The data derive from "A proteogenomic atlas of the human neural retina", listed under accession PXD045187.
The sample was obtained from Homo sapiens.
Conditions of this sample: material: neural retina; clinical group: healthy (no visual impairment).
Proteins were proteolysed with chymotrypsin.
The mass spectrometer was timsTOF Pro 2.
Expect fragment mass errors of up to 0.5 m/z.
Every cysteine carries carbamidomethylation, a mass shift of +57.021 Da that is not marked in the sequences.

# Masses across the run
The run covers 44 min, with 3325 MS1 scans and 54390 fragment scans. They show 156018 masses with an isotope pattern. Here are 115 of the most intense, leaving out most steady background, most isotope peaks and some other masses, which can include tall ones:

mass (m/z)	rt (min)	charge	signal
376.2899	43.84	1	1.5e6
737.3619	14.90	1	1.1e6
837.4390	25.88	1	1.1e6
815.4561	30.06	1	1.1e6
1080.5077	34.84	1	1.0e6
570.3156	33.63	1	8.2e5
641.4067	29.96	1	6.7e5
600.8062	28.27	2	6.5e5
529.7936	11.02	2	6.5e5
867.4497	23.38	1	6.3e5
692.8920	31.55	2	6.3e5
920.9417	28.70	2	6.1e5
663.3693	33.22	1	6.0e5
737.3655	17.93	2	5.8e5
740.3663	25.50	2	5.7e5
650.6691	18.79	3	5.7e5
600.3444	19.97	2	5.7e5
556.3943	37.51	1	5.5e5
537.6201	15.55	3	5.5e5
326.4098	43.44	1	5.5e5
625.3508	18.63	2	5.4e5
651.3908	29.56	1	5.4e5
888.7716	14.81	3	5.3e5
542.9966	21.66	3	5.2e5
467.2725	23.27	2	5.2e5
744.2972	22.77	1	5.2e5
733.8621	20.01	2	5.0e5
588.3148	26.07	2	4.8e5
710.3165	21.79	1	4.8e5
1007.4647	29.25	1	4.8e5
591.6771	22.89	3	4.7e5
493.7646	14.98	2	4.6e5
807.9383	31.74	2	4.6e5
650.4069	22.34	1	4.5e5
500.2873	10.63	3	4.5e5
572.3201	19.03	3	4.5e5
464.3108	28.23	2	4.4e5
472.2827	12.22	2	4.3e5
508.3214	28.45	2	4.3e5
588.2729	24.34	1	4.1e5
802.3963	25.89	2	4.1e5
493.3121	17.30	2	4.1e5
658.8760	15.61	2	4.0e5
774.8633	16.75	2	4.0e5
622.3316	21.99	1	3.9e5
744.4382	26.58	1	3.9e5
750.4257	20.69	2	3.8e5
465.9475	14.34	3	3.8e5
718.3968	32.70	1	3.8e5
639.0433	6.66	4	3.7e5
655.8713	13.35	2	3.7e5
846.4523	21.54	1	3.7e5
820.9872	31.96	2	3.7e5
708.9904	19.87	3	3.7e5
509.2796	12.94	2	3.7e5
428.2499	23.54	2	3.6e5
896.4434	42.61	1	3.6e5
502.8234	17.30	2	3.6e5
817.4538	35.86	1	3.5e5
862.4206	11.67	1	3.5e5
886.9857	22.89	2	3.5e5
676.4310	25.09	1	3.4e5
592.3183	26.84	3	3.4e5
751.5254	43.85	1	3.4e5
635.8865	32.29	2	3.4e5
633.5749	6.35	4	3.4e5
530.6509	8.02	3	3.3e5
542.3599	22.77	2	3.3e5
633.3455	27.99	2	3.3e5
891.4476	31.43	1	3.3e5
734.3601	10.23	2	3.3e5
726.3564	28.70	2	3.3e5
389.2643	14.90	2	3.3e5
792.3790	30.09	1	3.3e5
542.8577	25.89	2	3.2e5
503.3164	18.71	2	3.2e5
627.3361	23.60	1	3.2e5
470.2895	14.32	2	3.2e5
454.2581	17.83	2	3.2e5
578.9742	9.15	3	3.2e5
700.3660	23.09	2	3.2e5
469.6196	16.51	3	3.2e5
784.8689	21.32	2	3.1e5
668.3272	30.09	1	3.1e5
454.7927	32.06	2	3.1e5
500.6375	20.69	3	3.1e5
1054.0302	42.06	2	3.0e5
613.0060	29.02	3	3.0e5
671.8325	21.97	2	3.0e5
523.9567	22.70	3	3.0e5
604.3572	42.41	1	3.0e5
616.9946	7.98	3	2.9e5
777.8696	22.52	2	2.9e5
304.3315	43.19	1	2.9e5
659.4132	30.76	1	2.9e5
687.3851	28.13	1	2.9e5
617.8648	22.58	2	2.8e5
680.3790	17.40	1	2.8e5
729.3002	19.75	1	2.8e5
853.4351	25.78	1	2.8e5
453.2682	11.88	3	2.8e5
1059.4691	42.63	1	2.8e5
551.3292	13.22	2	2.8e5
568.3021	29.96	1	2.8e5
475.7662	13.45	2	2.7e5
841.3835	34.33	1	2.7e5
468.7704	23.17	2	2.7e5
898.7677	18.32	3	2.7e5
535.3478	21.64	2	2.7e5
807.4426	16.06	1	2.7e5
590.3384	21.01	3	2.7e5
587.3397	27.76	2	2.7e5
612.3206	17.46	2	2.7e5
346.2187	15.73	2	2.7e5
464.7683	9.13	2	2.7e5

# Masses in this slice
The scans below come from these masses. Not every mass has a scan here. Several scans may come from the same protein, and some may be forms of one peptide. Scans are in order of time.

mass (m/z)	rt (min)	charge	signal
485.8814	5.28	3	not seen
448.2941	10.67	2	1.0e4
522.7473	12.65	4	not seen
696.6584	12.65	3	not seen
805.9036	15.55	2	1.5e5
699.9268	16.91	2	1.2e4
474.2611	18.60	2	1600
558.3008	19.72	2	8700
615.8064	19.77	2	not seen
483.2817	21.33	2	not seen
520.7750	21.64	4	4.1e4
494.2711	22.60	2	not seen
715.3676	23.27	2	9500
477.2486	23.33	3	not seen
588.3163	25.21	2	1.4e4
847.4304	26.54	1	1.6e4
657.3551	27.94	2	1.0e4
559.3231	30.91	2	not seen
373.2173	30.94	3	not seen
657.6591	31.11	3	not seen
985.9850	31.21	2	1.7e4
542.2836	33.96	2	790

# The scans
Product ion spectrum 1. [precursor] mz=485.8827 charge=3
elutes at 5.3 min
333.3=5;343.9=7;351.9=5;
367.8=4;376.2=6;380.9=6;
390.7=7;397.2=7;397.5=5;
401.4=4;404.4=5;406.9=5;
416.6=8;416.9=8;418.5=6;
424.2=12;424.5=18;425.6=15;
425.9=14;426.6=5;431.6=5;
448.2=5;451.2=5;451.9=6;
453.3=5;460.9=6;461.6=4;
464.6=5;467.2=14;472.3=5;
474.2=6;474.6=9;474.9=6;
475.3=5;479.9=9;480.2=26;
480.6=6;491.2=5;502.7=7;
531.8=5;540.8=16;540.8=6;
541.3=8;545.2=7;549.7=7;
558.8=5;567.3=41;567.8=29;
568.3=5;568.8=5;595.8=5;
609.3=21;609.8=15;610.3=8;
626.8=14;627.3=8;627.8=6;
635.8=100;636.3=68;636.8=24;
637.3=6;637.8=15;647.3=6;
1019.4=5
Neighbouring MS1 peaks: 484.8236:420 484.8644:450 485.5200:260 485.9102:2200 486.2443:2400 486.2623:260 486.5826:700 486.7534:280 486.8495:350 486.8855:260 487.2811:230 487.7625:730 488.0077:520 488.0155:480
Fragment matches: 367.8 is y6^2 | 376.2 is y3 | 424.5 is y10^3 | 425.9 is b7^2 | 467.2 is y11^3 | 480.2 is precursor-H2O^3 | 491.2 is y4 | 540.8 is b9^2 | 567.3 is y9^2 | 609.3 is b10^2 | 626.8 is y10-H2O^2 | 635.8 is y10^2 | 1019.4 is y8
Ranking:
  GKHNERQDDHGY 99%

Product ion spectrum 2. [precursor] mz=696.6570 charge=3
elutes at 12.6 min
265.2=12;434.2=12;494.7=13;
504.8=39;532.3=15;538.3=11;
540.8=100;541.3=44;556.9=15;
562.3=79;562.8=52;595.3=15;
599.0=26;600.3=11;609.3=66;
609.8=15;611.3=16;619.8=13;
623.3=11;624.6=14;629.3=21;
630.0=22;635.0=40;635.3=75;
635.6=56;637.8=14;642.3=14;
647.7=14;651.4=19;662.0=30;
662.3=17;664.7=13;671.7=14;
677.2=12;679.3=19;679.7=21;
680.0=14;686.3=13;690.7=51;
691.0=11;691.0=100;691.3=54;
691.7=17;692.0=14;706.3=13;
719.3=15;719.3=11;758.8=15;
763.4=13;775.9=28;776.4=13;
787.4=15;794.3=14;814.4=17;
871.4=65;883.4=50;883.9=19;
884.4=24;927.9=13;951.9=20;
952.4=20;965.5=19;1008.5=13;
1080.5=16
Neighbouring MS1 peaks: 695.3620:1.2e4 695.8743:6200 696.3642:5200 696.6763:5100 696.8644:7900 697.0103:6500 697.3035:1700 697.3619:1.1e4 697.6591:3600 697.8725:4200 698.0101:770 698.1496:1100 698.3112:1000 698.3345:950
Relative to scan 1, this peptide measures about 632.32 Da heavier. The peaks in common include that scan's b9^2 and b10^2. Moved by the same mass, divided by the ion's charge: scan 1's y3 to 1008.5 (y8 here), y9^2 to 883.4 (y14^2 here), y10^2 to 951.9 (y15^2 here), y10^3 to 635.3 (y15^3 here).
Fragment matches: 434.2 is y3-NH3 | 504.8 is y8^2 | 538.3 is y4 | 540.8 is b9^2 | 562.3 is y9^2 | 609.3 is b10^2 | 619.8 is y10^2 | 635.3 is y15^3 | 637.8 is b11^2 | 651.4 is y5 | 691.0 is precursor-H2O^3 | 719.3 is b12^2 | 775.9 is b13^2 | 814.4 is y6 | 871.4 is y7 | 883.4 is y14^2 | 951.9 is y15^2 | 965.5 is b8 | 1008.5 is y8 | 1080.5 is b9
Ranking:
  GKHNERQDDHGYISREF 99%

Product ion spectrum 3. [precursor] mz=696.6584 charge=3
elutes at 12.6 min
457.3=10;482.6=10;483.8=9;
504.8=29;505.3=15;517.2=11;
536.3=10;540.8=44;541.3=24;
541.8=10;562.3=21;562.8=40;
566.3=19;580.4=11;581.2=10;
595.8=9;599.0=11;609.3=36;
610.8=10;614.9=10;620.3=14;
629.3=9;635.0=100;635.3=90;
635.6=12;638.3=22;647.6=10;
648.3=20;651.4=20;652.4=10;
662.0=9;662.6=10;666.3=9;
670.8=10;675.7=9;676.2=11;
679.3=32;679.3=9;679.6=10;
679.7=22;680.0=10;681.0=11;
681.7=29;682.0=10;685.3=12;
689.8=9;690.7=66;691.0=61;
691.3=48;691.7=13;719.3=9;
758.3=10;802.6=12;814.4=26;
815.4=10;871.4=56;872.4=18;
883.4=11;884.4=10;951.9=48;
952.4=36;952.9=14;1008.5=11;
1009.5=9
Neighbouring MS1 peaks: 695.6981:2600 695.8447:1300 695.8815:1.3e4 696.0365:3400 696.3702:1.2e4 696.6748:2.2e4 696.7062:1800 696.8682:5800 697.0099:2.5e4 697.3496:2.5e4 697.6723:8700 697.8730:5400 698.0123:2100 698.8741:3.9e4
Same precursor as scan 2 and at about the same time. Recurring here: that scan's y6, y7, y8, y8^2, y9^2, y14^2, y15^2 and y15^3.
Fragment matches: 504.8 is y8^2 | 540.8 is b9^2 | 562.3 is y9^2 | 566.3 is b5 | 609.3 is b10^2 | 635.0 is y15^3 | 651.4 is y5 | 652.4 is y5+i | 690.7 is precursor-H2O^3 | 719.3 is b12^2 | 814.4 is y6 | 815.4 is y6+i | 871.4 is y7 | 872.4 is y7+i | 883.4 is y14^2 | 951.9 is y15^2 | 1008.5 is y8
Ranking:
  GKHNERQDDHGYISREF 99%

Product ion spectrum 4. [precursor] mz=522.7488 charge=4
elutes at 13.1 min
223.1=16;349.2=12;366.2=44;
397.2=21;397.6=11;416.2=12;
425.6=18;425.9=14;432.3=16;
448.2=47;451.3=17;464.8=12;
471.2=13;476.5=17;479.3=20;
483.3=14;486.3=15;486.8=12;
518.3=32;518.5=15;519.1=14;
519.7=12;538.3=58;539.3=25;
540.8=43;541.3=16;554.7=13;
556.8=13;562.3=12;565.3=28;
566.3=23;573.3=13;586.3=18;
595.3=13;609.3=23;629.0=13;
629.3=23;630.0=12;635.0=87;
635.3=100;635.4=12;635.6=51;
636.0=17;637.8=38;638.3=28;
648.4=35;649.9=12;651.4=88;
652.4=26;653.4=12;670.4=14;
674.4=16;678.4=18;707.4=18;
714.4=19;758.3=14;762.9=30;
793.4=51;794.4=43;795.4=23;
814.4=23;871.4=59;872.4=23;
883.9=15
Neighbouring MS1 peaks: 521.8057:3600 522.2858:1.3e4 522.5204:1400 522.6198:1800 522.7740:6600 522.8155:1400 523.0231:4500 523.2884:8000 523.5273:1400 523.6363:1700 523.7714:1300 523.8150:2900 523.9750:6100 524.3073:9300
Same neutral mass as scan 3, at another charge and at about the same time. The peaks in common include scan 3's b9^2, b10^2, y5, y6, y7, y9^2 and y15^3.
Fragment matches: 425.9 is b7^2 or b11^3 | 451.3 is y3 | 483.3 is b8^2 | 518.3 is precursor-H2O^4 | 538.3 is y4 | 539.3 is y4+i | 540.8 is b9^2 | 562.3 is y9^2 | 609.3 is b10^2 | 635.3 is y15^3 | 637.8 is b11^2 | 651.4 is y5 | 652.4 is y5+i | 814.4 is y6 | 871.4 is y7 | 872.4 is y7+i
Ranking:
  GKHNERQDDHGYISREF 90%

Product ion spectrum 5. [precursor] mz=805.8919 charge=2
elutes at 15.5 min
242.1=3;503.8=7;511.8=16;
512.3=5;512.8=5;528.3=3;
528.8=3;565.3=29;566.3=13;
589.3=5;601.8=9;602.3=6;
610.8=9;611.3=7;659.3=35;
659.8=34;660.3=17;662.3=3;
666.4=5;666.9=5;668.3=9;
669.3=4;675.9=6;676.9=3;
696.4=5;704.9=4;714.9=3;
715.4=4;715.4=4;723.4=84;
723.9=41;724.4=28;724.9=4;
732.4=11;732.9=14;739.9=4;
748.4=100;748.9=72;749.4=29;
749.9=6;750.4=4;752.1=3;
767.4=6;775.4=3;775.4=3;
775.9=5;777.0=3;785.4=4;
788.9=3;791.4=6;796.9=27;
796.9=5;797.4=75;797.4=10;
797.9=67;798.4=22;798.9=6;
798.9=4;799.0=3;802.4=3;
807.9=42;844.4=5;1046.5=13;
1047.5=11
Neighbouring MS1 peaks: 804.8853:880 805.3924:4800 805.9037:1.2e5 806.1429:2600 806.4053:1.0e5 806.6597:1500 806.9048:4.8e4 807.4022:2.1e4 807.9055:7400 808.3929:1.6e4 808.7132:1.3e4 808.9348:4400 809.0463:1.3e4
Fragment matches: 242.1 is b3-H2O | 511.8 is y8^2 | 565.3 is y4 | 566.3 is y4+i | 589.3 is b6 | 601.8 is b11^2 | 610.8 is y10-H2O^2 | 659.3 is b12^2 | 662.3 is y5-H2O | 704.9 is y12^2 | 723.4 is b13^2 | 748.4 is y13^2 | 767.4 is y6 | 796.9 is precursor-H2O^2 | 844.4 is b8 | 1046.5 is b10 | 1047.5 is b10+i
Ranking:
  DSGISEVRSDRDKF 99%

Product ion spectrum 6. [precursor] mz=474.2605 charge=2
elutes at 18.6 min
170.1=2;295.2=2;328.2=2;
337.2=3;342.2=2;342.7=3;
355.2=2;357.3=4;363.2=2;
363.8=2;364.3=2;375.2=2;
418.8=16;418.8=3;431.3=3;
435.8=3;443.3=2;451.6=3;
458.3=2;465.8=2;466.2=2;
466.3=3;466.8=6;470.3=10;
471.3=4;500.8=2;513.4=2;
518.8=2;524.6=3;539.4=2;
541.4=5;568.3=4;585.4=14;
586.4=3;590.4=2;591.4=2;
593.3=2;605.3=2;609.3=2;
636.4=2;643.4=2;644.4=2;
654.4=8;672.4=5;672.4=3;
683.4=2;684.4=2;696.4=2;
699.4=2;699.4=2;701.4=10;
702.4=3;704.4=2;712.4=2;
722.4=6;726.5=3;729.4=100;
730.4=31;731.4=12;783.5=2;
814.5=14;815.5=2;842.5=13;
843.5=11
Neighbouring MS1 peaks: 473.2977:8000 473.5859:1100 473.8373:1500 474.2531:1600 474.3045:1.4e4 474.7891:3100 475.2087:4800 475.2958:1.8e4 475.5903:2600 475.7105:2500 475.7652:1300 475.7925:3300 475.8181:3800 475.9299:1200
Fragment matches: 357.3 is b3 | 470.3 is b4 | 471.3 is b4+i | 568.3 is b5-NH3 | 585.4 is b5 | 586.4 is b5+i | 654.4 is b6-H2O | 701.4 is a7 | 712.4 is b7-NH3 | 729.4 is b7 | 730.4 is b7+i | 814.5 is a8 | 842.5 is b8
Ranking:
  RTVLDSGIS 99%

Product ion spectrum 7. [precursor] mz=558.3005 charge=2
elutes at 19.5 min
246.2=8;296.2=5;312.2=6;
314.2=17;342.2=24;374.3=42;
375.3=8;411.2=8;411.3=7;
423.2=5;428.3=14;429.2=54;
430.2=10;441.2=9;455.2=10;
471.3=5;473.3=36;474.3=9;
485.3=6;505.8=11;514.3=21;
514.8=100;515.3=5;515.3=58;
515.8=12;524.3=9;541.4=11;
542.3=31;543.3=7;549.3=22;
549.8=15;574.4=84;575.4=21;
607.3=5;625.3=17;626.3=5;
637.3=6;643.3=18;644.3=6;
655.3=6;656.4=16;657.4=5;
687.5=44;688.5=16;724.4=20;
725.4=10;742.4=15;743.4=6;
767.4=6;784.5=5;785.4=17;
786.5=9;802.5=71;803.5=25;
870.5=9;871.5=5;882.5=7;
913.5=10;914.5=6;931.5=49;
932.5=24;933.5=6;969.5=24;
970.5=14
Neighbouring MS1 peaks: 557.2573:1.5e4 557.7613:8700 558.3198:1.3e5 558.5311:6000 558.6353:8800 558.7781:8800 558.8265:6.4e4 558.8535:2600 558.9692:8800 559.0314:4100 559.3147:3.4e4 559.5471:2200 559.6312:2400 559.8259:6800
Fragment matches: 246.2 is y2 | 296.2 is b3-H2O | 314.2 is b3 | 374.3 is y3 | 375.3 is y3+i | 411.2 is b4-H2O | 429.2 is b4 | 430.2 is b4+i | 455.2 is y4-H2O | 473.3 is y4 | 474.3 is y4+i | 485.3 is b9^2 | 514.3 is a5 | 514.8 is y9^2 | 524.3 is b5-H2O | 542.3 is b5 | 543.3 is b5+i | 549.3 is precursor-H2O^2 | 574.4 is y5 | 575.4 is y5+i | 625.3 is b6-H2O | 643.3 is b6 | 644.3 is b6+i | 687.5 is y6 | 688.5 is y6+i | 724.4 is b7-H2O | 725.4 is b7-H2O+i | 742.4 is b7 | 743.4 is b7+i | 784.5 is y7-H2O | 785.4 is y7-NH3 | 786.5 is y7-NH3+i | 802.5 is y7 | 803.5 is y7+i | 870.5 is b8 | 871.5 is b8+i | 913.5 is y8-H2O | 931.5 is y8 | 932.5 is y8+i | 969.5 is b9 | 970.5 is b9+i
Ranking:
  SPEDLTVKVQ 99%

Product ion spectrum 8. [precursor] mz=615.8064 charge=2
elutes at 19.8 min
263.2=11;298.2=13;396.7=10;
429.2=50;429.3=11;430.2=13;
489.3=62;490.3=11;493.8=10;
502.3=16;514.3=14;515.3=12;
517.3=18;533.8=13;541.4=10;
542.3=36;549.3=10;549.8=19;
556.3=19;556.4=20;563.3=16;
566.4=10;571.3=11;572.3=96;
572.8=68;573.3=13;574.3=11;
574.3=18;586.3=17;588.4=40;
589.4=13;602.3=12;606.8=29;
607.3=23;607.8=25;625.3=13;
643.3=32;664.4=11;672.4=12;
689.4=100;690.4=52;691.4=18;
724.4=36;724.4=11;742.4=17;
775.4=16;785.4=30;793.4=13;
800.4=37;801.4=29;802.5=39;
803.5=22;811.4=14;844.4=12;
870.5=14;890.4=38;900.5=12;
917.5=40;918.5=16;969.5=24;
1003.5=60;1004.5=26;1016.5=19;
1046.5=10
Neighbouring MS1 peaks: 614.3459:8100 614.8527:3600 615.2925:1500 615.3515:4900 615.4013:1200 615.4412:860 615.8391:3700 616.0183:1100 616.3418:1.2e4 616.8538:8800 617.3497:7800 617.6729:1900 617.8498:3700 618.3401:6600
Compared with scan 7, this peptide measures about 115.01 Da heavier. The peaks in common include that scan's b4, b5, b6, b7, b8 and b9. Moved by the same mass: scan 7's y3 to 489.3 (y4 here), y4 to 588.4 (y5 here), y5 to 689.4 (y6 here), y6 to 802.5 (y7 here), y7 to 917.5 (y8 here).
Fragment matches: 429.2 is b4 | 489.3 is y4 | 490.3 is y4+i | 542.3 is b5 | 571.3 is y5-NH3 | 572.3 is y10^2 | 588.4 is y5 | 589.4 is y5+i | 606.8 is precursor-H2O^2 | 625.3 is b6-H2O | 643.3 is b6 | 672.4 is y6-NH3 | 689.4 is y6 | 690.4 is y6+i | 724.4 is b7-H2O | 742.4 is b7 | 785.4 is y7-NH3 | 802.5 is y7 | 803.5 is y7+i | 870.5 is b8 | 900.5 is y8-NH3 | 917.5 is y8 | 918.5 is y8+i | 969.5 is b9 | 1046.5 is y9
Ranking:
  SPEDLTVKVQD 90%

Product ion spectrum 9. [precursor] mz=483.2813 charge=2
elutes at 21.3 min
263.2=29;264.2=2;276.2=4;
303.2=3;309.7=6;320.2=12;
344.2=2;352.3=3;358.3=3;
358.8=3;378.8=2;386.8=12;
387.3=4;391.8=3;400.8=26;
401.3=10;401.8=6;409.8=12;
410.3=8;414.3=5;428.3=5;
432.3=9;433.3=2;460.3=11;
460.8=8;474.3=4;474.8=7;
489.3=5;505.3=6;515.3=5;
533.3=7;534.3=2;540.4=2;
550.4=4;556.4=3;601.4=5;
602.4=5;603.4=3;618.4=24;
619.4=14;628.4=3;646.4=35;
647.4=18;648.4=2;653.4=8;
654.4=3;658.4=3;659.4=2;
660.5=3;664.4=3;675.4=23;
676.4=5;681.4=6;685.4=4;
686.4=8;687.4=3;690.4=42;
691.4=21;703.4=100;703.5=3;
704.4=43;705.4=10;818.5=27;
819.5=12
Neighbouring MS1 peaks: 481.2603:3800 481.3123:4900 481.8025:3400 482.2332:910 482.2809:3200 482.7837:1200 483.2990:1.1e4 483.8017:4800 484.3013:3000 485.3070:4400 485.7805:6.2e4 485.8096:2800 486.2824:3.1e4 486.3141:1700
Fragment matches: 263.2 is y2 | 276.2 is b2 | 320.2 is y3 | 400.8 is b7^2 or y7-H2O^2 | 409.8 is y7^2 | 414.3 is b3-H2O | 432.3 is b3 | 505.3 is a4 | 515.3 is b4-H2O | 533.3 is b4 | 618.4 is a5 | 628.4 is b5-H2O | 646.4 is b5 | 647.4 is b5+i | 675.4 is a6 | 685.4 is b6-H2O | 686.4 is b6-NH3 | 687.4 is b6-NH3+i | 690.4 is y6 | 691.4 is y6+i | 703.4 is b6 | 818.5 is y7 | 819.5 is y7+i
Ranking:
  FKRTLGPF 99%

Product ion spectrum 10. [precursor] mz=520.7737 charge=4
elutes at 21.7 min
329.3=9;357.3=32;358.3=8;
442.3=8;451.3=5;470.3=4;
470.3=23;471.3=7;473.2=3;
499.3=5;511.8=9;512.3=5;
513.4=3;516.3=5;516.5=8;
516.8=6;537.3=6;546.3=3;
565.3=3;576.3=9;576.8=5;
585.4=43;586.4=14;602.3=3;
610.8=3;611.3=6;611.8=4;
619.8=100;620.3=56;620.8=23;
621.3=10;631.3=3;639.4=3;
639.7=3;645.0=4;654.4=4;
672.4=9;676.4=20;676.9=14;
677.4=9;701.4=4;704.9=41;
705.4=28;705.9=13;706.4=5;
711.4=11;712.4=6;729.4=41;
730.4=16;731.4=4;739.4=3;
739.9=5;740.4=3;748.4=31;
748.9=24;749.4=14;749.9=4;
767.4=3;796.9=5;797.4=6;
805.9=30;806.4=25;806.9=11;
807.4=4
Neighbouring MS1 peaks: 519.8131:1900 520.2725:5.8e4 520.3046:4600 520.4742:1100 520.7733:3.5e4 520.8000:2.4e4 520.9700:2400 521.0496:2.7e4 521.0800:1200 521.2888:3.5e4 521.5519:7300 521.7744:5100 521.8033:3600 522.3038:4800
Relative to scan 5, this peptide measures about 469.30 Da heavier. Shared peaks include scan 5's y4, y6, y8^2, y12^2 and y13^2.
Fragment matches: 329.3 is a3 | 357.3 is b3 | 358.3 is b3+i | 470.3 is b4 | 471.3 is b4+i | 511.8 is y8^2 | 565.3 is y4 | 576.3 is y9^2 | 585.4 is b5 | 586.4 is b5+i | 619.8 is y10^2 | 672.4 is b6 | 676.4 is y11^2 | 704.9 is y12^2 | 711.4 is b7-H2O | 729.4 is b7 | 730.4 is b7+i | 748.4 is y13^2 | 767.4 is y6 | 805.9 is y14^2
Ranking:
  RTVLDSGISEVRSDRDKF 99%

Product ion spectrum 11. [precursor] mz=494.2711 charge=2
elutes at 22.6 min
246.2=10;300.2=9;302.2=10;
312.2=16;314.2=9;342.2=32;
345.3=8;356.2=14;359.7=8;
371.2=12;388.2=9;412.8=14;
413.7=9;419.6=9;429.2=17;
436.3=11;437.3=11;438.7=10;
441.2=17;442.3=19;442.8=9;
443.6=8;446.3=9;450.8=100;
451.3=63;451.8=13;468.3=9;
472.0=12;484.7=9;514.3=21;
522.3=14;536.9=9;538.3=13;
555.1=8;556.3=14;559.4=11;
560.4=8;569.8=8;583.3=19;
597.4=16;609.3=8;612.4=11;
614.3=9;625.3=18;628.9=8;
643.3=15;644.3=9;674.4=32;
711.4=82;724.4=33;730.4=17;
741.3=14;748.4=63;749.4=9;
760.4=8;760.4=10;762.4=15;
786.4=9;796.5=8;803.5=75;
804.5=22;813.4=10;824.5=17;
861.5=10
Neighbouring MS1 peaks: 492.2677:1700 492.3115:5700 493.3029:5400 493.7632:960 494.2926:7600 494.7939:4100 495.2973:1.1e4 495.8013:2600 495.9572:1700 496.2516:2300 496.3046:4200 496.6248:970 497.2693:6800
Against scan 7, this peptide measures about 128.06 Da lighter. Shared peaks include scan 7's b3, b4 and b6. Shifted by that mass: that scan's y3 to 246.2 (y2 here), y4 to 345.3 (y3 here), y5 to 446.3 (y4 here), y6 to 559.4 (y5 here), y7 to 674.4 (y6 here).
Fragment matches: 246.2 is y2 | 314.2 is b3 | 345.3 is y3 | 429.2 is b4 | 446.3 is y4 | 450.8 is y8^2 | 559.4 is y5 | 625.3 is b6-H2O | 643.3 is b6 | 674.4 is y6 | 724.4 is b7-H2O | 803.5 is y7 | 804.5 is y7+i
Ranking:
  SPEDLTVKV 99%

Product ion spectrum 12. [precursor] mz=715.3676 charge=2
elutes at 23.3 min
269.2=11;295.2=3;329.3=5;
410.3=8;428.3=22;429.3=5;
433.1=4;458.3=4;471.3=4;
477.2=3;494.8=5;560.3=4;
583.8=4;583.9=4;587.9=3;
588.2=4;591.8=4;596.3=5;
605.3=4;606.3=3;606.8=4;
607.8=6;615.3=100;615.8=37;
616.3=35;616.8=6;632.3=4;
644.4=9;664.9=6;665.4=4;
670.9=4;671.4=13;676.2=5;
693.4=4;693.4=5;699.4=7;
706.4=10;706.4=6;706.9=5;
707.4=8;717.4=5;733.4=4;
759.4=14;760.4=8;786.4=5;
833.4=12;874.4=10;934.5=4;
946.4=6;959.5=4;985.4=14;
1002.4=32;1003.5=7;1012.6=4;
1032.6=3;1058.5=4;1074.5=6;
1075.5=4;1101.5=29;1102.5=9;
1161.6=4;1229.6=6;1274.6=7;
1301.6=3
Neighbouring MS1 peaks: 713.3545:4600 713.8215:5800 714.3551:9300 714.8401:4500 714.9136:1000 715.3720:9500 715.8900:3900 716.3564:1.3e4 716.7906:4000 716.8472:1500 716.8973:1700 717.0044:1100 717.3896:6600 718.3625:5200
Fragment matches: 269.2 is y2 | 329.3 is b3 | 410.3 is b4-H2O | 428.3 is b4 | 429.3 is b4+i | 615.3 is y10^2 | 644.4 is y5 | 664.9 is y11^2 | 671.4 is b6 | 706.4 is precursor-H2O^2 | 759.4 is y6 | 760.4 is y6+i | 786.4 is b7 | 874.4 is y7 | 985.4 is y8-NH3 | 1002.4 is y8 | 1003.5 is y8+i | 1032.6 is b9 | 1101.5 is y9 | 1102.5 is y9+i | 1161.6 is b10 | 1229.6 is y10 | 1274.6 is b11
Ranking:
  TVKVQDDFVEIH 99%

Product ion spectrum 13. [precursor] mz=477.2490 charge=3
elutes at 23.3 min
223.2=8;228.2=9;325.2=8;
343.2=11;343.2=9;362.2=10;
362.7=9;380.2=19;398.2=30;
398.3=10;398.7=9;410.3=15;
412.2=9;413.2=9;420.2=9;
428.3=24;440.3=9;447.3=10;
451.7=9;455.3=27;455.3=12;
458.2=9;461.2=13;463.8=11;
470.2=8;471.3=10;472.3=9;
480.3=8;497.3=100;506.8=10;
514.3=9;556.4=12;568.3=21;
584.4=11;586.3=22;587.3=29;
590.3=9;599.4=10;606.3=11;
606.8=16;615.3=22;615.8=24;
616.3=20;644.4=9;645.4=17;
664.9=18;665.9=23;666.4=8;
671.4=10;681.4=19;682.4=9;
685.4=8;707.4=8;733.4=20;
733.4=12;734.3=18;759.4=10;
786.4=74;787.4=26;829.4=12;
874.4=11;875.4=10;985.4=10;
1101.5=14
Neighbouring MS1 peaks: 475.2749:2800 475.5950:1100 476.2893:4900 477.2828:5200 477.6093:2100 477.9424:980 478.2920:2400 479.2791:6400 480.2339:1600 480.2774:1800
Same neutral mass as scan 12, in a different charge state and at about the same time. The peaks in common include that scan's b6, b7, y5, y6, y7, y9, y10^2 and y11^2.
Fragment matches: 380.2 is y6^2 or y3-H2O | 398.2 is y3 | 410.3 is b4-H2O | 428.3 is b4 | 471.3 is precursor-H2O^3 | 480.3 is y4-NH3 | 497.3 is y4 | 556.4 is b5 | 615.3 is y10^2 | 644.4 is y5 | 664.9 is y11^2 | 671.4 is b6 | 759.4 is y6 | 786.4 is b7 | 787.4 is b7+i | 874.4 is y7 | 1101.5 is y9
Ranking:
  TVKVQDDFVEIH 99%

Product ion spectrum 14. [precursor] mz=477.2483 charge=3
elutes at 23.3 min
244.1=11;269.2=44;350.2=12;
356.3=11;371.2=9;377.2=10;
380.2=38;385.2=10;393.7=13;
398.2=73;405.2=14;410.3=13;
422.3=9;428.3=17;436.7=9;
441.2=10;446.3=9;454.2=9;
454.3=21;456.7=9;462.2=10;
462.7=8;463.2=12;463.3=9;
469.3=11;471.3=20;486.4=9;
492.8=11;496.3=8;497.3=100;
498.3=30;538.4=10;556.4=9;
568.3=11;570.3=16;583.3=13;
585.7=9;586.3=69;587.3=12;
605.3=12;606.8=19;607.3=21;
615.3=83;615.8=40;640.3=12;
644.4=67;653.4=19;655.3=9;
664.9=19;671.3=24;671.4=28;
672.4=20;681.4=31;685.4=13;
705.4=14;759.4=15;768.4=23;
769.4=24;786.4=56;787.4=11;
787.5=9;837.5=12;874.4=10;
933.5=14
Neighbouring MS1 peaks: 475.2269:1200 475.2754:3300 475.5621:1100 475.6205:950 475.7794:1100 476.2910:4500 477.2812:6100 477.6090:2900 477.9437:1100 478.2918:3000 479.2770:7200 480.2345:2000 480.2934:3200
Same precursor as scan 13 and at about the same time. Recurring here: that scan's b7, y3, y4, y5, y6, y7, y10^2 and y11^2.
Fragment matches: 269.2 is y2 | 380.2 is y6^2 | 393.7 is b7^2 | 398.2 is y3 | 410.3 is b4-H2O | 428.3 is b4 | 497.3 is y4 | 498.3 is y4+i | 538.4 is b5-H2O | 556.4 is b5 | 615.3 is y10^2 | 644.4 is y5 | 653.4 is b6-H2O | 664.9 is y11^2 | 671.4 is b6 | 759.4 is y6 | 768.4 is b7-H2O | 786.4 is b7 | 787.4 is b7+i | 874.4 is y7 | 933.5 is b8
Ranking:
  TVKVQDDFVEIH 99%

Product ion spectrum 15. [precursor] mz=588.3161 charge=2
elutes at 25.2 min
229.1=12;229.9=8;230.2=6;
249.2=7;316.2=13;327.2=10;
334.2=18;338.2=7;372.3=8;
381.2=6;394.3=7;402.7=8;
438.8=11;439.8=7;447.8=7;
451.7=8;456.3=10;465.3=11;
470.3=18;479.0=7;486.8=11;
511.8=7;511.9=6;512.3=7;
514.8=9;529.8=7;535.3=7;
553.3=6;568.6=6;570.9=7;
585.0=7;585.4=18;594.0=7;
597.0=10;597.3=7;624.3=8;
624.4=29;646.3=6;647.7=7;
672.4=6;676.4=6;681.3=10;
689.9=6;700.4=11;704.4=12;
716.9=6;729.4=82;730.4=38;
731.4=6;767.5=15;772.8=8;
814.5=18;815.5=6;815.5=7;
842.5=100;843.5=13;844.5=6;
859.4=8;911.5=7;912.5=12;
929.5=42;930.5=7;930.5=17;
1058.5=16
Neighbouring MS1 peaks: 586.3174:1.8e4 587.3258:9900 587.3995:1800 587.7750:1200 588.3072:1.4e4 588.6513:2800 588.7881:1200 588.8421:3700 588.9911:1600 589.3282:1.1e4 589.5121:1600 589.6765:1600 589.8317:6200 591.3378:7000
Against scan 6, this peptide measures about 228.11 Da heavier. The peaks in common include that scan's b4, b5, b7 and b8.
Fragment matches: 229.1 is y2-H2O | 316.2 is y3-H2O | 334.2 is y3 | 465.3 is b9^2 | 470.3 is b4 | 585.4 is b5 | 672.4 is b6 | 729.4 is b7 | 730.4 is b7+i | 814.5 is a8 | 842.5 is b8 | 843.5 is b8+i | 911.5 is b9-H2O | 912.5 is b9-NH3 | 929.5 is b9 | 930.5 is b9+i | 1058.5 is b10
Ranking:
  RTVLDSGISEV 99%

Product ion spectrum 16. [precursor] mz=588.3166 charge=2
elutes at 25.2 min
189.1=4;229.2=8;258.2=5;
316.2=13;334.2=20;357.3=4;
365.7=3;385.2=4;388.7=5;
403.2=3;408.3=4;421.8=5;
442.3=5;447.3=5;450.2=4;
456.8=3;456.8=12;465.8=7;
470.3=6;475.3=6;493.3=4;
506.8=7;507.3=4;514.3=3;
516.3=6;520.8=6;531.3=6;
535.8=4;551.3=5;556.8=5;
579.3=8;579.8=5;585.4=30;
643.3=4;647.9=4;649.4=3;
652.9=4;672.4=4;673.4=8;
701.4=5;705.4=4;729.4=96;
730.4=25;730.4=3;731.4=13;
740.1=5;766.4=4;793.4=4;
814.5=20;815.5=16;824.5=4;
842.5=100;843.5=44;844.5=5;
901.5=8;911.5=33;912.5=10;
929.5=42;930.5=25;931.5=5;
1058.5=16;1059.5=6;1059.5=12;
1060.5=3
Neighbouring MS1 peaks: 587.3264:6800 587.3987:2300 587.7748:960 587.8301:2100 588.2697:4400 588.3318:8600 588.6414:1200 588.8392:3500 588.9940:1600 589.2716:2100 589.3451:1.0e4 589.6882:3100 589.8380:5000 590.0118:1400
The same precursor as scan 15 and at about the same time. The peaks in common include that scan's b4, b5, b6, b7, b8, b9, b10 and y3.
Fragment matches: 229.2 is y2-H2O | 258.2 is b2 | 316.2 is y3-H2O | 334.2 is y3 | 357.3 is b3 | 442.3 is a4 | 447.3 is y4 | 470.3 is b4 | 579.3 is precursor-H2O^2 | 585.4 is b5 | 672.4 is b6 | 701.4 is a7 | 729.4 is b7 | 730.4 is b7+i | 814.5 is a8 | 824.5 is b8-H2O | 842.5 is b8 | 843.5 is b8+i | 901.5 is a9 | 911.5 is b9-H2O | 929.5 is b9 | 930.5 is b9+i | 1058.5 is b10 | 1059.5 is b10+i
Ranking:
  RTVLDSGISEV 99%

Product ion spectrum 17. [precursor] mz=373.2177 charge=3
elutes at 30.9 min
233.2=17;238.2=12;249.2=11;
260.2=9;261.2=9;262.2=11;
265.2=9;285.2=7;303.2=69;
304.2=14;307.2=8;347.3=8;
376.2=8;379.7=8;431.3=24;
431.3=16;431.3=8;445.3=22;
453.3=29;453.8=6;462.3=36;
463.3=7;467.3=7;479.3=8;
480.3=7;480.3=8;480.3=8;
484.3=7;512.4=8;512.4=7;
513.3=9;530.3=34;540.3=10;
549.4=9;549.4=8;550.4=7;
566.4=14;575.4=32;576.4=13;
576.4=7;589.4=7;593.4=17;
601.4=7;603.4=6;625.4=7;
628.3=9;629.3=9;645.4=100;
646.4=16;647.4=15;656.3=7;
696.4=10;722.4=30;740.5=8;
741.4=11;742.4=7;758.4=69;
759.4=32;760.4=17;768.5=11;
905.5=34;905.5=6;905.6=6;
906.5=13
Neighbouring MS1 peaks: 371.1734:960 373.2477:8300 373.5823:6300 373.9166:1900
Fragment matches: 285.2 is y2-H2O | 303.2 is y2 | 379.7 is y6^2 | 431.3 is y3 | 453.3 is y7^2 | 513.3 is y4-NH3 | 530.3 is y4 | 628.3 is y5-NH3 | 645.4 is y5 | 646.4 is y5+i | 741.4 is y6-NH3 | 758.4 is y6 | 759.4 is y6+i | 905.5 is y7
Ranking:
  VIFLDVKHF 99%

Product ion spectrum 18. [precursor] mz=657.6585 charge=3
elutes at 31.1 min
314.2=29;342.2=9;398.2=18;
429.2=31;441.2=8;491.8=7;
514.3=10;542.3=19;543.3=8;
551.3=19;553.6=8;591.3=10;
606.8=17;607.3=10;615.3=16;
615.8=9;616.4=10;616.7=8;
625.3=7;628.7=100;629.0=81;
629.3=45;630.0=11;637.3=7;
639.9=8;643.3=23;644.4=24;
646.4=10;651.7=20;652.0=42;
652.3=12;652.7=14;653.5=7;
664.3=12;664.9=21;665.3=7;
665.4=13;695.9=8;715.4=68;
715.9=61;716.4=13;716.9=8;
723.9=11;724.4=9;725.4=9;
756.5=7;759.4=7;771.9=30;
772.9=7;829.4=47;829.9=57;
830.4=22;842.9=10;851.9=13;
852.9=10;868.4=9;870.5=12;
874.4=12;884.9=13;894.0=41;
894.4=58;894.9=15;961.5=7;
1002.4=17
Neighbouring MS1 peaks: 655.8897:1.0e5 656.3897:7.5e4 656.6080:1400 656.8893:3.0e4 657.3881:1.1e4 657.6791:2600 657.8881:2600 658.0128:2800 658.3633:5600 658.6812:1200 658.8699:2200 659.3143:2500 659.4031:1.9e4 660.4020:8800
Relative to scan 13, this peptide measures about 541.23 Da heavier. Recurring here: scan 13's y3, y5, y6 and y7.
Fragment matches: 314.2 is b3 | 398.2 is y3 | 429.2 is b4 | 514.3 is a5 | 542.3 is b5 | 543.3 is b5+i | 551.3 is y9^2 | 553.6 is y14^3 | 615.3 is y10^2 or a6 | 625.3 is b6-H2O | 628.7 is y16^3 | 643.3 is b6 | 644.4 is y5 | 652.0 is precursor-H2O^3 | 664.3 is b12^2 | 715.4 is y12^2 | 724.4 is b7-H2O | 759.4 is y6 | 771.9 is y13^2 | 829.4 is y14^2 | 842.9 is b15-H2O^2 | 851.9 is b15^2 | 870.5 is b8 | 874.4 is y7 | 894.0 is y15^2 | 1002.4 is y8
Ranking:
  SPEDLTVKVQDDFVEIH 99%

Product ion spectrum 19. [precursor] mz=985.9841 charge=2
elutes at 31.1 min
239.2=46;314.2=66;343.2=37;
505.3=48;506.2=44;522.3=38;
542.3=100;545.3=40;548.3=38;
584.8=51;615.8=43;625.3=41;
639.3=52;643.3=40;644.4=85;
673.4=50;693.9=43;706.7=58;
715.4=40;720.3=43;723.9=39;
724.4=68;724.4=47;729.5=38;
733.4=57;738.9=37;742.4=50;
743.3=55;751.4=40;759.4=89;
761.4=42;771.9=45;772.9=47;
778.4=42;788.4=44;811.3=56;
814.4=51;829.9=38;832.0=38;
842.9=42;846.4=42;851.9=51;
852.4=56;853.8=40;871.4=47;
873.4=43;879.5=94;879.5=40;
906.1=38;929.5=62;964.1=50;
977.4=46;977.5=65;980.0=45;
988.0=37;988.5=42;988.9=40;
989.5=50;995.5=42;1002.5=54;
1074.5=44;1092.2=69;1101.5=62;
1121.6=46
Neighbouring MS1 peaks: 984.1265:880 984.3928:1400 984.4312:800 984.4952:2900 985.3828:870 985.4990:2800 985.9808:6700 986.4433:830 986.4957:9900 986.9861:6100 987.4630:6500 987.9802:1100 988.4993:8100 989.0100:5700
The same neutral mass as scan 18, in a different charge state and at about the same time. Recurring here: that scan's b3, b5, b6, y5, y6, y8, y12^2 and y13^2.
Fragment matches: 314.2 is b3 | 542.3 is b5 | 625.3 is b6-H2O | 643.3 is b6 | 644.4 is y5 | 715.4 is y12^2 | 724.4 is b7-H2O | 742.4 is b7 | 759.4 is y6 | 771.9 is y13^2 | 977.4 is precursor-H2O^2 | 1002.5 is y8 | 1101.5 is y9
Ranking:
  SPEDLTVKVQDDFVEIH 98%

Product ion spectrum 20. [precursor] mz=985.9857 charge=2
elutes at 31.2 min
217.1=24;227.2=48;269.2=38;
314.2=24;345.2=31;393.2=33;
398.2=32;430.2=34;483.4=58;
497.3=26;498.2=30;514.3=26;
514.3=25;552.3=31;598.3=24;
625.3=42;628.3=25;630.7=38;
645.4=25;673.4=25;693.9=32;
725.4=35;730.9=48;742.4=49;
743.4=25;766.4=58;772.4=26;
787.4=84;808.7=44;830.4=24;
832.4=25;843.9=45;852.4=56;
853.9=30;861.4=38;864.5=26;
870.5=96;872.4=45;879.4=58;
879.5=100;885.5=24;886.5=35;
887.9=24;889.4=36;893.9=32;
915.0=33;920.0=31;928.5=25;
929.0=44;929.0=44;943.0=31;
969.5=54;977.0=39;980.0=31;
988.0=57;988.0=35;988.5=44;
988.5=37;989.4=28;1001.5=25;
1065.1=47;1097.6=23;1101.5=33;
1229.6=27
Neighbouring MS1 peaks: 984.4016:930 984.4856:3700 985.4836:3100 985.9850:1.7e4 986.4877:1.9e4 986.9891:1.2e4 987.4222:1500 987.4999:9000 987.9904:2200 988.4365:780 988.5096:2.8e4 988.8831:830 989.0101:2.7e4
Same neutral mass as scan 18, at another charge and at about the same time. Shared peaks include that scan's b3, b8, y3 and y15^2.
Fragment matches: 269.2 is y2 | 314.2 is b3 | 398.2 is y3 | 497.3 is y4 | 514.3 is a5 | 625.3 is b6-H2O | 742.4 is b7 | 743.4 is b7+i | 870.5 is b8 | 893.9 is y15^2 | 969.5 is b9 | 977.0 is precursor-H2O^2 | 1097.6 is b10 | 1101.5 is y9 | 1229.6 is y10
Ranking:
  SPEDLTVKVQDDFVEIH 99%

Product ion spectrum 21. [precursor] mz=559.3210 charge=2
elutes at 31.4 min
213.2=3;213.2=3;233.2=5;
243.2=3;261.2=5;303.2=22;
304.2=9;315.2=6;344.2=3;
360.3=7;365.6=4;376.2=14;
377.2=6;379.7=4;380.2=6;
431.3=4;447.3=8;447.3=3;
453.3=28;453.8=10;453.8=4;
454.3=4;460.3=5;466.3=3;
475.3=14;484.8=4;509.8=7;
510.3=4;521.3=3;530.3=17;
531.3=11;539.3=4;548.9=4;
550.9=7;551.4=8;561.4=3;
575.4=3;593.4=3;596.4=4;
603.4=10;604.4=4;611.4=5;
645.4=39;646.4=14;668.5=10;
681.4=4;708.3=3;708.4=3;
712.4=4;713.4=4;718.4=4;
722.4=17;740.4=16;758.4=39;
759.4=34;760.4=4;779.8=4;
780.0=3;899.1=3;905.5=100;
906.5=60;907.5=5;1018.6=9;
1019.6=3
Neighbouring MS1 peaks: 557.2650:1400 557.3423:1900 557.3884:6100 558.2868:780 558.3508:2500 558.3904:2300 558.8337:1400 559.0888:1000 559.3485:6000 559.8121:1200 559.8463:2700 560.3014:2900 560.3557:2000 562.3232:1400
Same neutral mass as scan 17, at another charge and at about the same time. Shared peaks include scan 17's y2, y3, y4, y5, y6, y6^2, y7 and y7^2.
Fragment matches: 213.2 is b2 | 303.2 is y2 | 360.3 is b3 | 379.7 is y6^2 | 431.3 is y3 | 453.3 is y7^2 | 509.8 is y8^2 | 530.3 is y4 | 645.4 is y5 | 646.4 is y5+i | 740.4 is y6-H2O | 758.4 is y6 | 905.5 is y7 | 906.5 is y7+i | 1018.6 is y8 | 1019.6 is y8+i
Ranking:
  VIFLDVKHF 99%

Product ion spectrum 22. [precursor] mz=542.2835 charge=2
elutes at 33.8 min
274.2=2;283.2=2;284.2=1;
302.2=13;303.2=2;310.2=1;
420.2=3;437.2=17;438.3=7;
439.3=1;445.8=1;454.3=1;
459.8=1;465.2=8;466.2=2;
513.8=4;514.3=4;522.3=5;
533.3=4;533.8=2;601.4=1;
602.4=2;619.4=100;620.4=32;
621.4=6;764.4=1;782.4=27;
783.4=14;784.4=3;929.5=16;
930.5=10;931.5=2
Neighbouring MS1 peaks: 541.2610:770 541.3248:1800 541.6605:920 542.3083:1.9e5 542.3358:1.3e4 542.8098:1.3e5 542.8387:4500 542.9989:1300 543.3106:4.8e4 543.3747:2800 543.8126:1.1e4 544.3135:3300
Fragment matches: 274.2 is a3 | 302.2 is b3 | 437.2 is a4 | 465.2 is b4 | 466.2 is b4+i | 513.8 is y8^2 | 522.3 is y4 | 533.3 is precursor-H2O^2 | 601.4 is y5-H2O | 602.4 is y5-NH3 | 619.4 is y5 | 620.4 is y5+i | 764.4 is y6-H2O | 782.4 is y6 | 783.4 is y6+i | 929.5 is y7 | 930.5 is y7+i
Ranking:
  GPFYPSRLF 99%

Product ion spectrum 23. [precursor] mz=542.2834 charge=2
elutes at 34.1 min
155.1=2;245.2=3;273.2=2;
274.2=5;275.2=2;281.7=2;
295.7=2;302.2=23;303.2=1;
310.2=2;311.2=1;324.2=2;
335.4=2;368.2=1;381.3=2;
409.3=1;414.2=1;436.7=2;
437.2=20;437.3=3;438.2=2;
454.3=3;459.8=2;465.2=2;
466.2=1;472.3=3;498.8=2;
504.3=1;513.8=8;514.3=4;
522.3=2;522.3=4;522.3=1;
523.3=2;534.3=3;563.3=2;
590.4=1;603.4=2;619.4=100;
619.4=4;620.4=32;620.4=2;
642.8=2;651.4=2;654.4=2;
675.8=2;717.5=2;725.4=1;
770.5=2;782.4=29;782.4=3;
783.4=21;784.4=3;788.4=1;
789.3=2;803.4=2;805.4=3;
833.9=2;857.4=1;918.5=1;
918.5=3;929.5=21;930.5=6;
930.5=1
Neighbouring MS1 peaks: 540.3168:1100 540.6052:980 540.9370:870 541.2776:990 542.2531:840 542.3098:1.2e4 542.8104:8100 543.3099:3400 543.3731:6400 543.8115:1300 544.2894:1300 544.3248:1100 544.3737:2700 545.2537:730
Same precursor as scan 22 and at about the same time. Shared peaks include scan 22's b3, y4, y5, y6, y7 and y8^2.
Fragment matches: 274.2 is a3 | 302.2 is b3 | 437.2 is a4 | 513.8 is y8^2 | 522.3 is y4 | 534.3 is a5 | 619.4 is y5 | 782.4 is y6 | 805.4 is b7 | 918.5 is b8 | 929.5 is y7 | 930.5 is y7+i
Ranking:
  GPFYPSRLF 99%

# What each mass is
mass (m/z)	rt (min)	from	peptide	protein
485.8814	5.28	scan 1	GKHNERQDDHGY	CRYAA
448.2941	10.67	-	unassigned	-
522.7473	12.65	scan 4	GKHNERQDDHGYISREF	CRYAA
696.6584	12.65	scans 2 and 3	GKHNERQDDHGYISREF	CRYAA
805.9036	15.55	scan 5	DSGISEVRSDRDKF	CRYAA
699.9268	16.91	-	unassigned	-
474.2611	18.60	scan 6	RTVLDSGIS	CRYAA
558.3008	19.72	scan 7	SPEDLTVKVQ	CRYAA
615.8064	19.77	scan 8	SPEDLTVKVQD	CRYAA
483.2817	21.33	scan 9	FKRTLGPF	CRYAA
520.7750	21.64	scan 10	RTVLDSGISEVRSDRDKF	CRYAA
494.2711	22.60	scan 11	SPEDLTVKV	CRYAA
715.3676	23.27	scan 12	TVKVQDDFVEIH	CRYAA
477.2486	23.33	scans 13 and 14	TVKVQDDFVEIH	CRYAA
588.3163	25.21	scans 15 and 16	RTVLDSGISEV	CRYAA
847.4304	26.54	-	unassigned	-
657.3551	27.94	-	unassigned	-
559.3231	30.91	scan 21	VIFLDVKHF	CRYAA
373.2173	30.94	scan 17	VIFLDVKHF	CRYAA
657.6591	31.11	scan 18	SPEDLTVKVQDDFVEIH	CRYAA
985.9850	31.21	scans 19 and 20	SPEDLTVKVQDDFVEIH	CRYAA
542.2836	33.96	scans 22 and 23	GPFYPSRLF	CRYAA

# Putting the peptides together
- Scans 1, 2, 3, 4, 5, 6, 7, 8, 9, 10, 11, 12, 13, 14, 15, 16, 17, 18, 19, 20, 21, 22 and 23: 14 peptides of Alpha-crystallin A chain (CRYAA, P02489). These scans cover residues 10-23 and 54-114 of its 173 residues.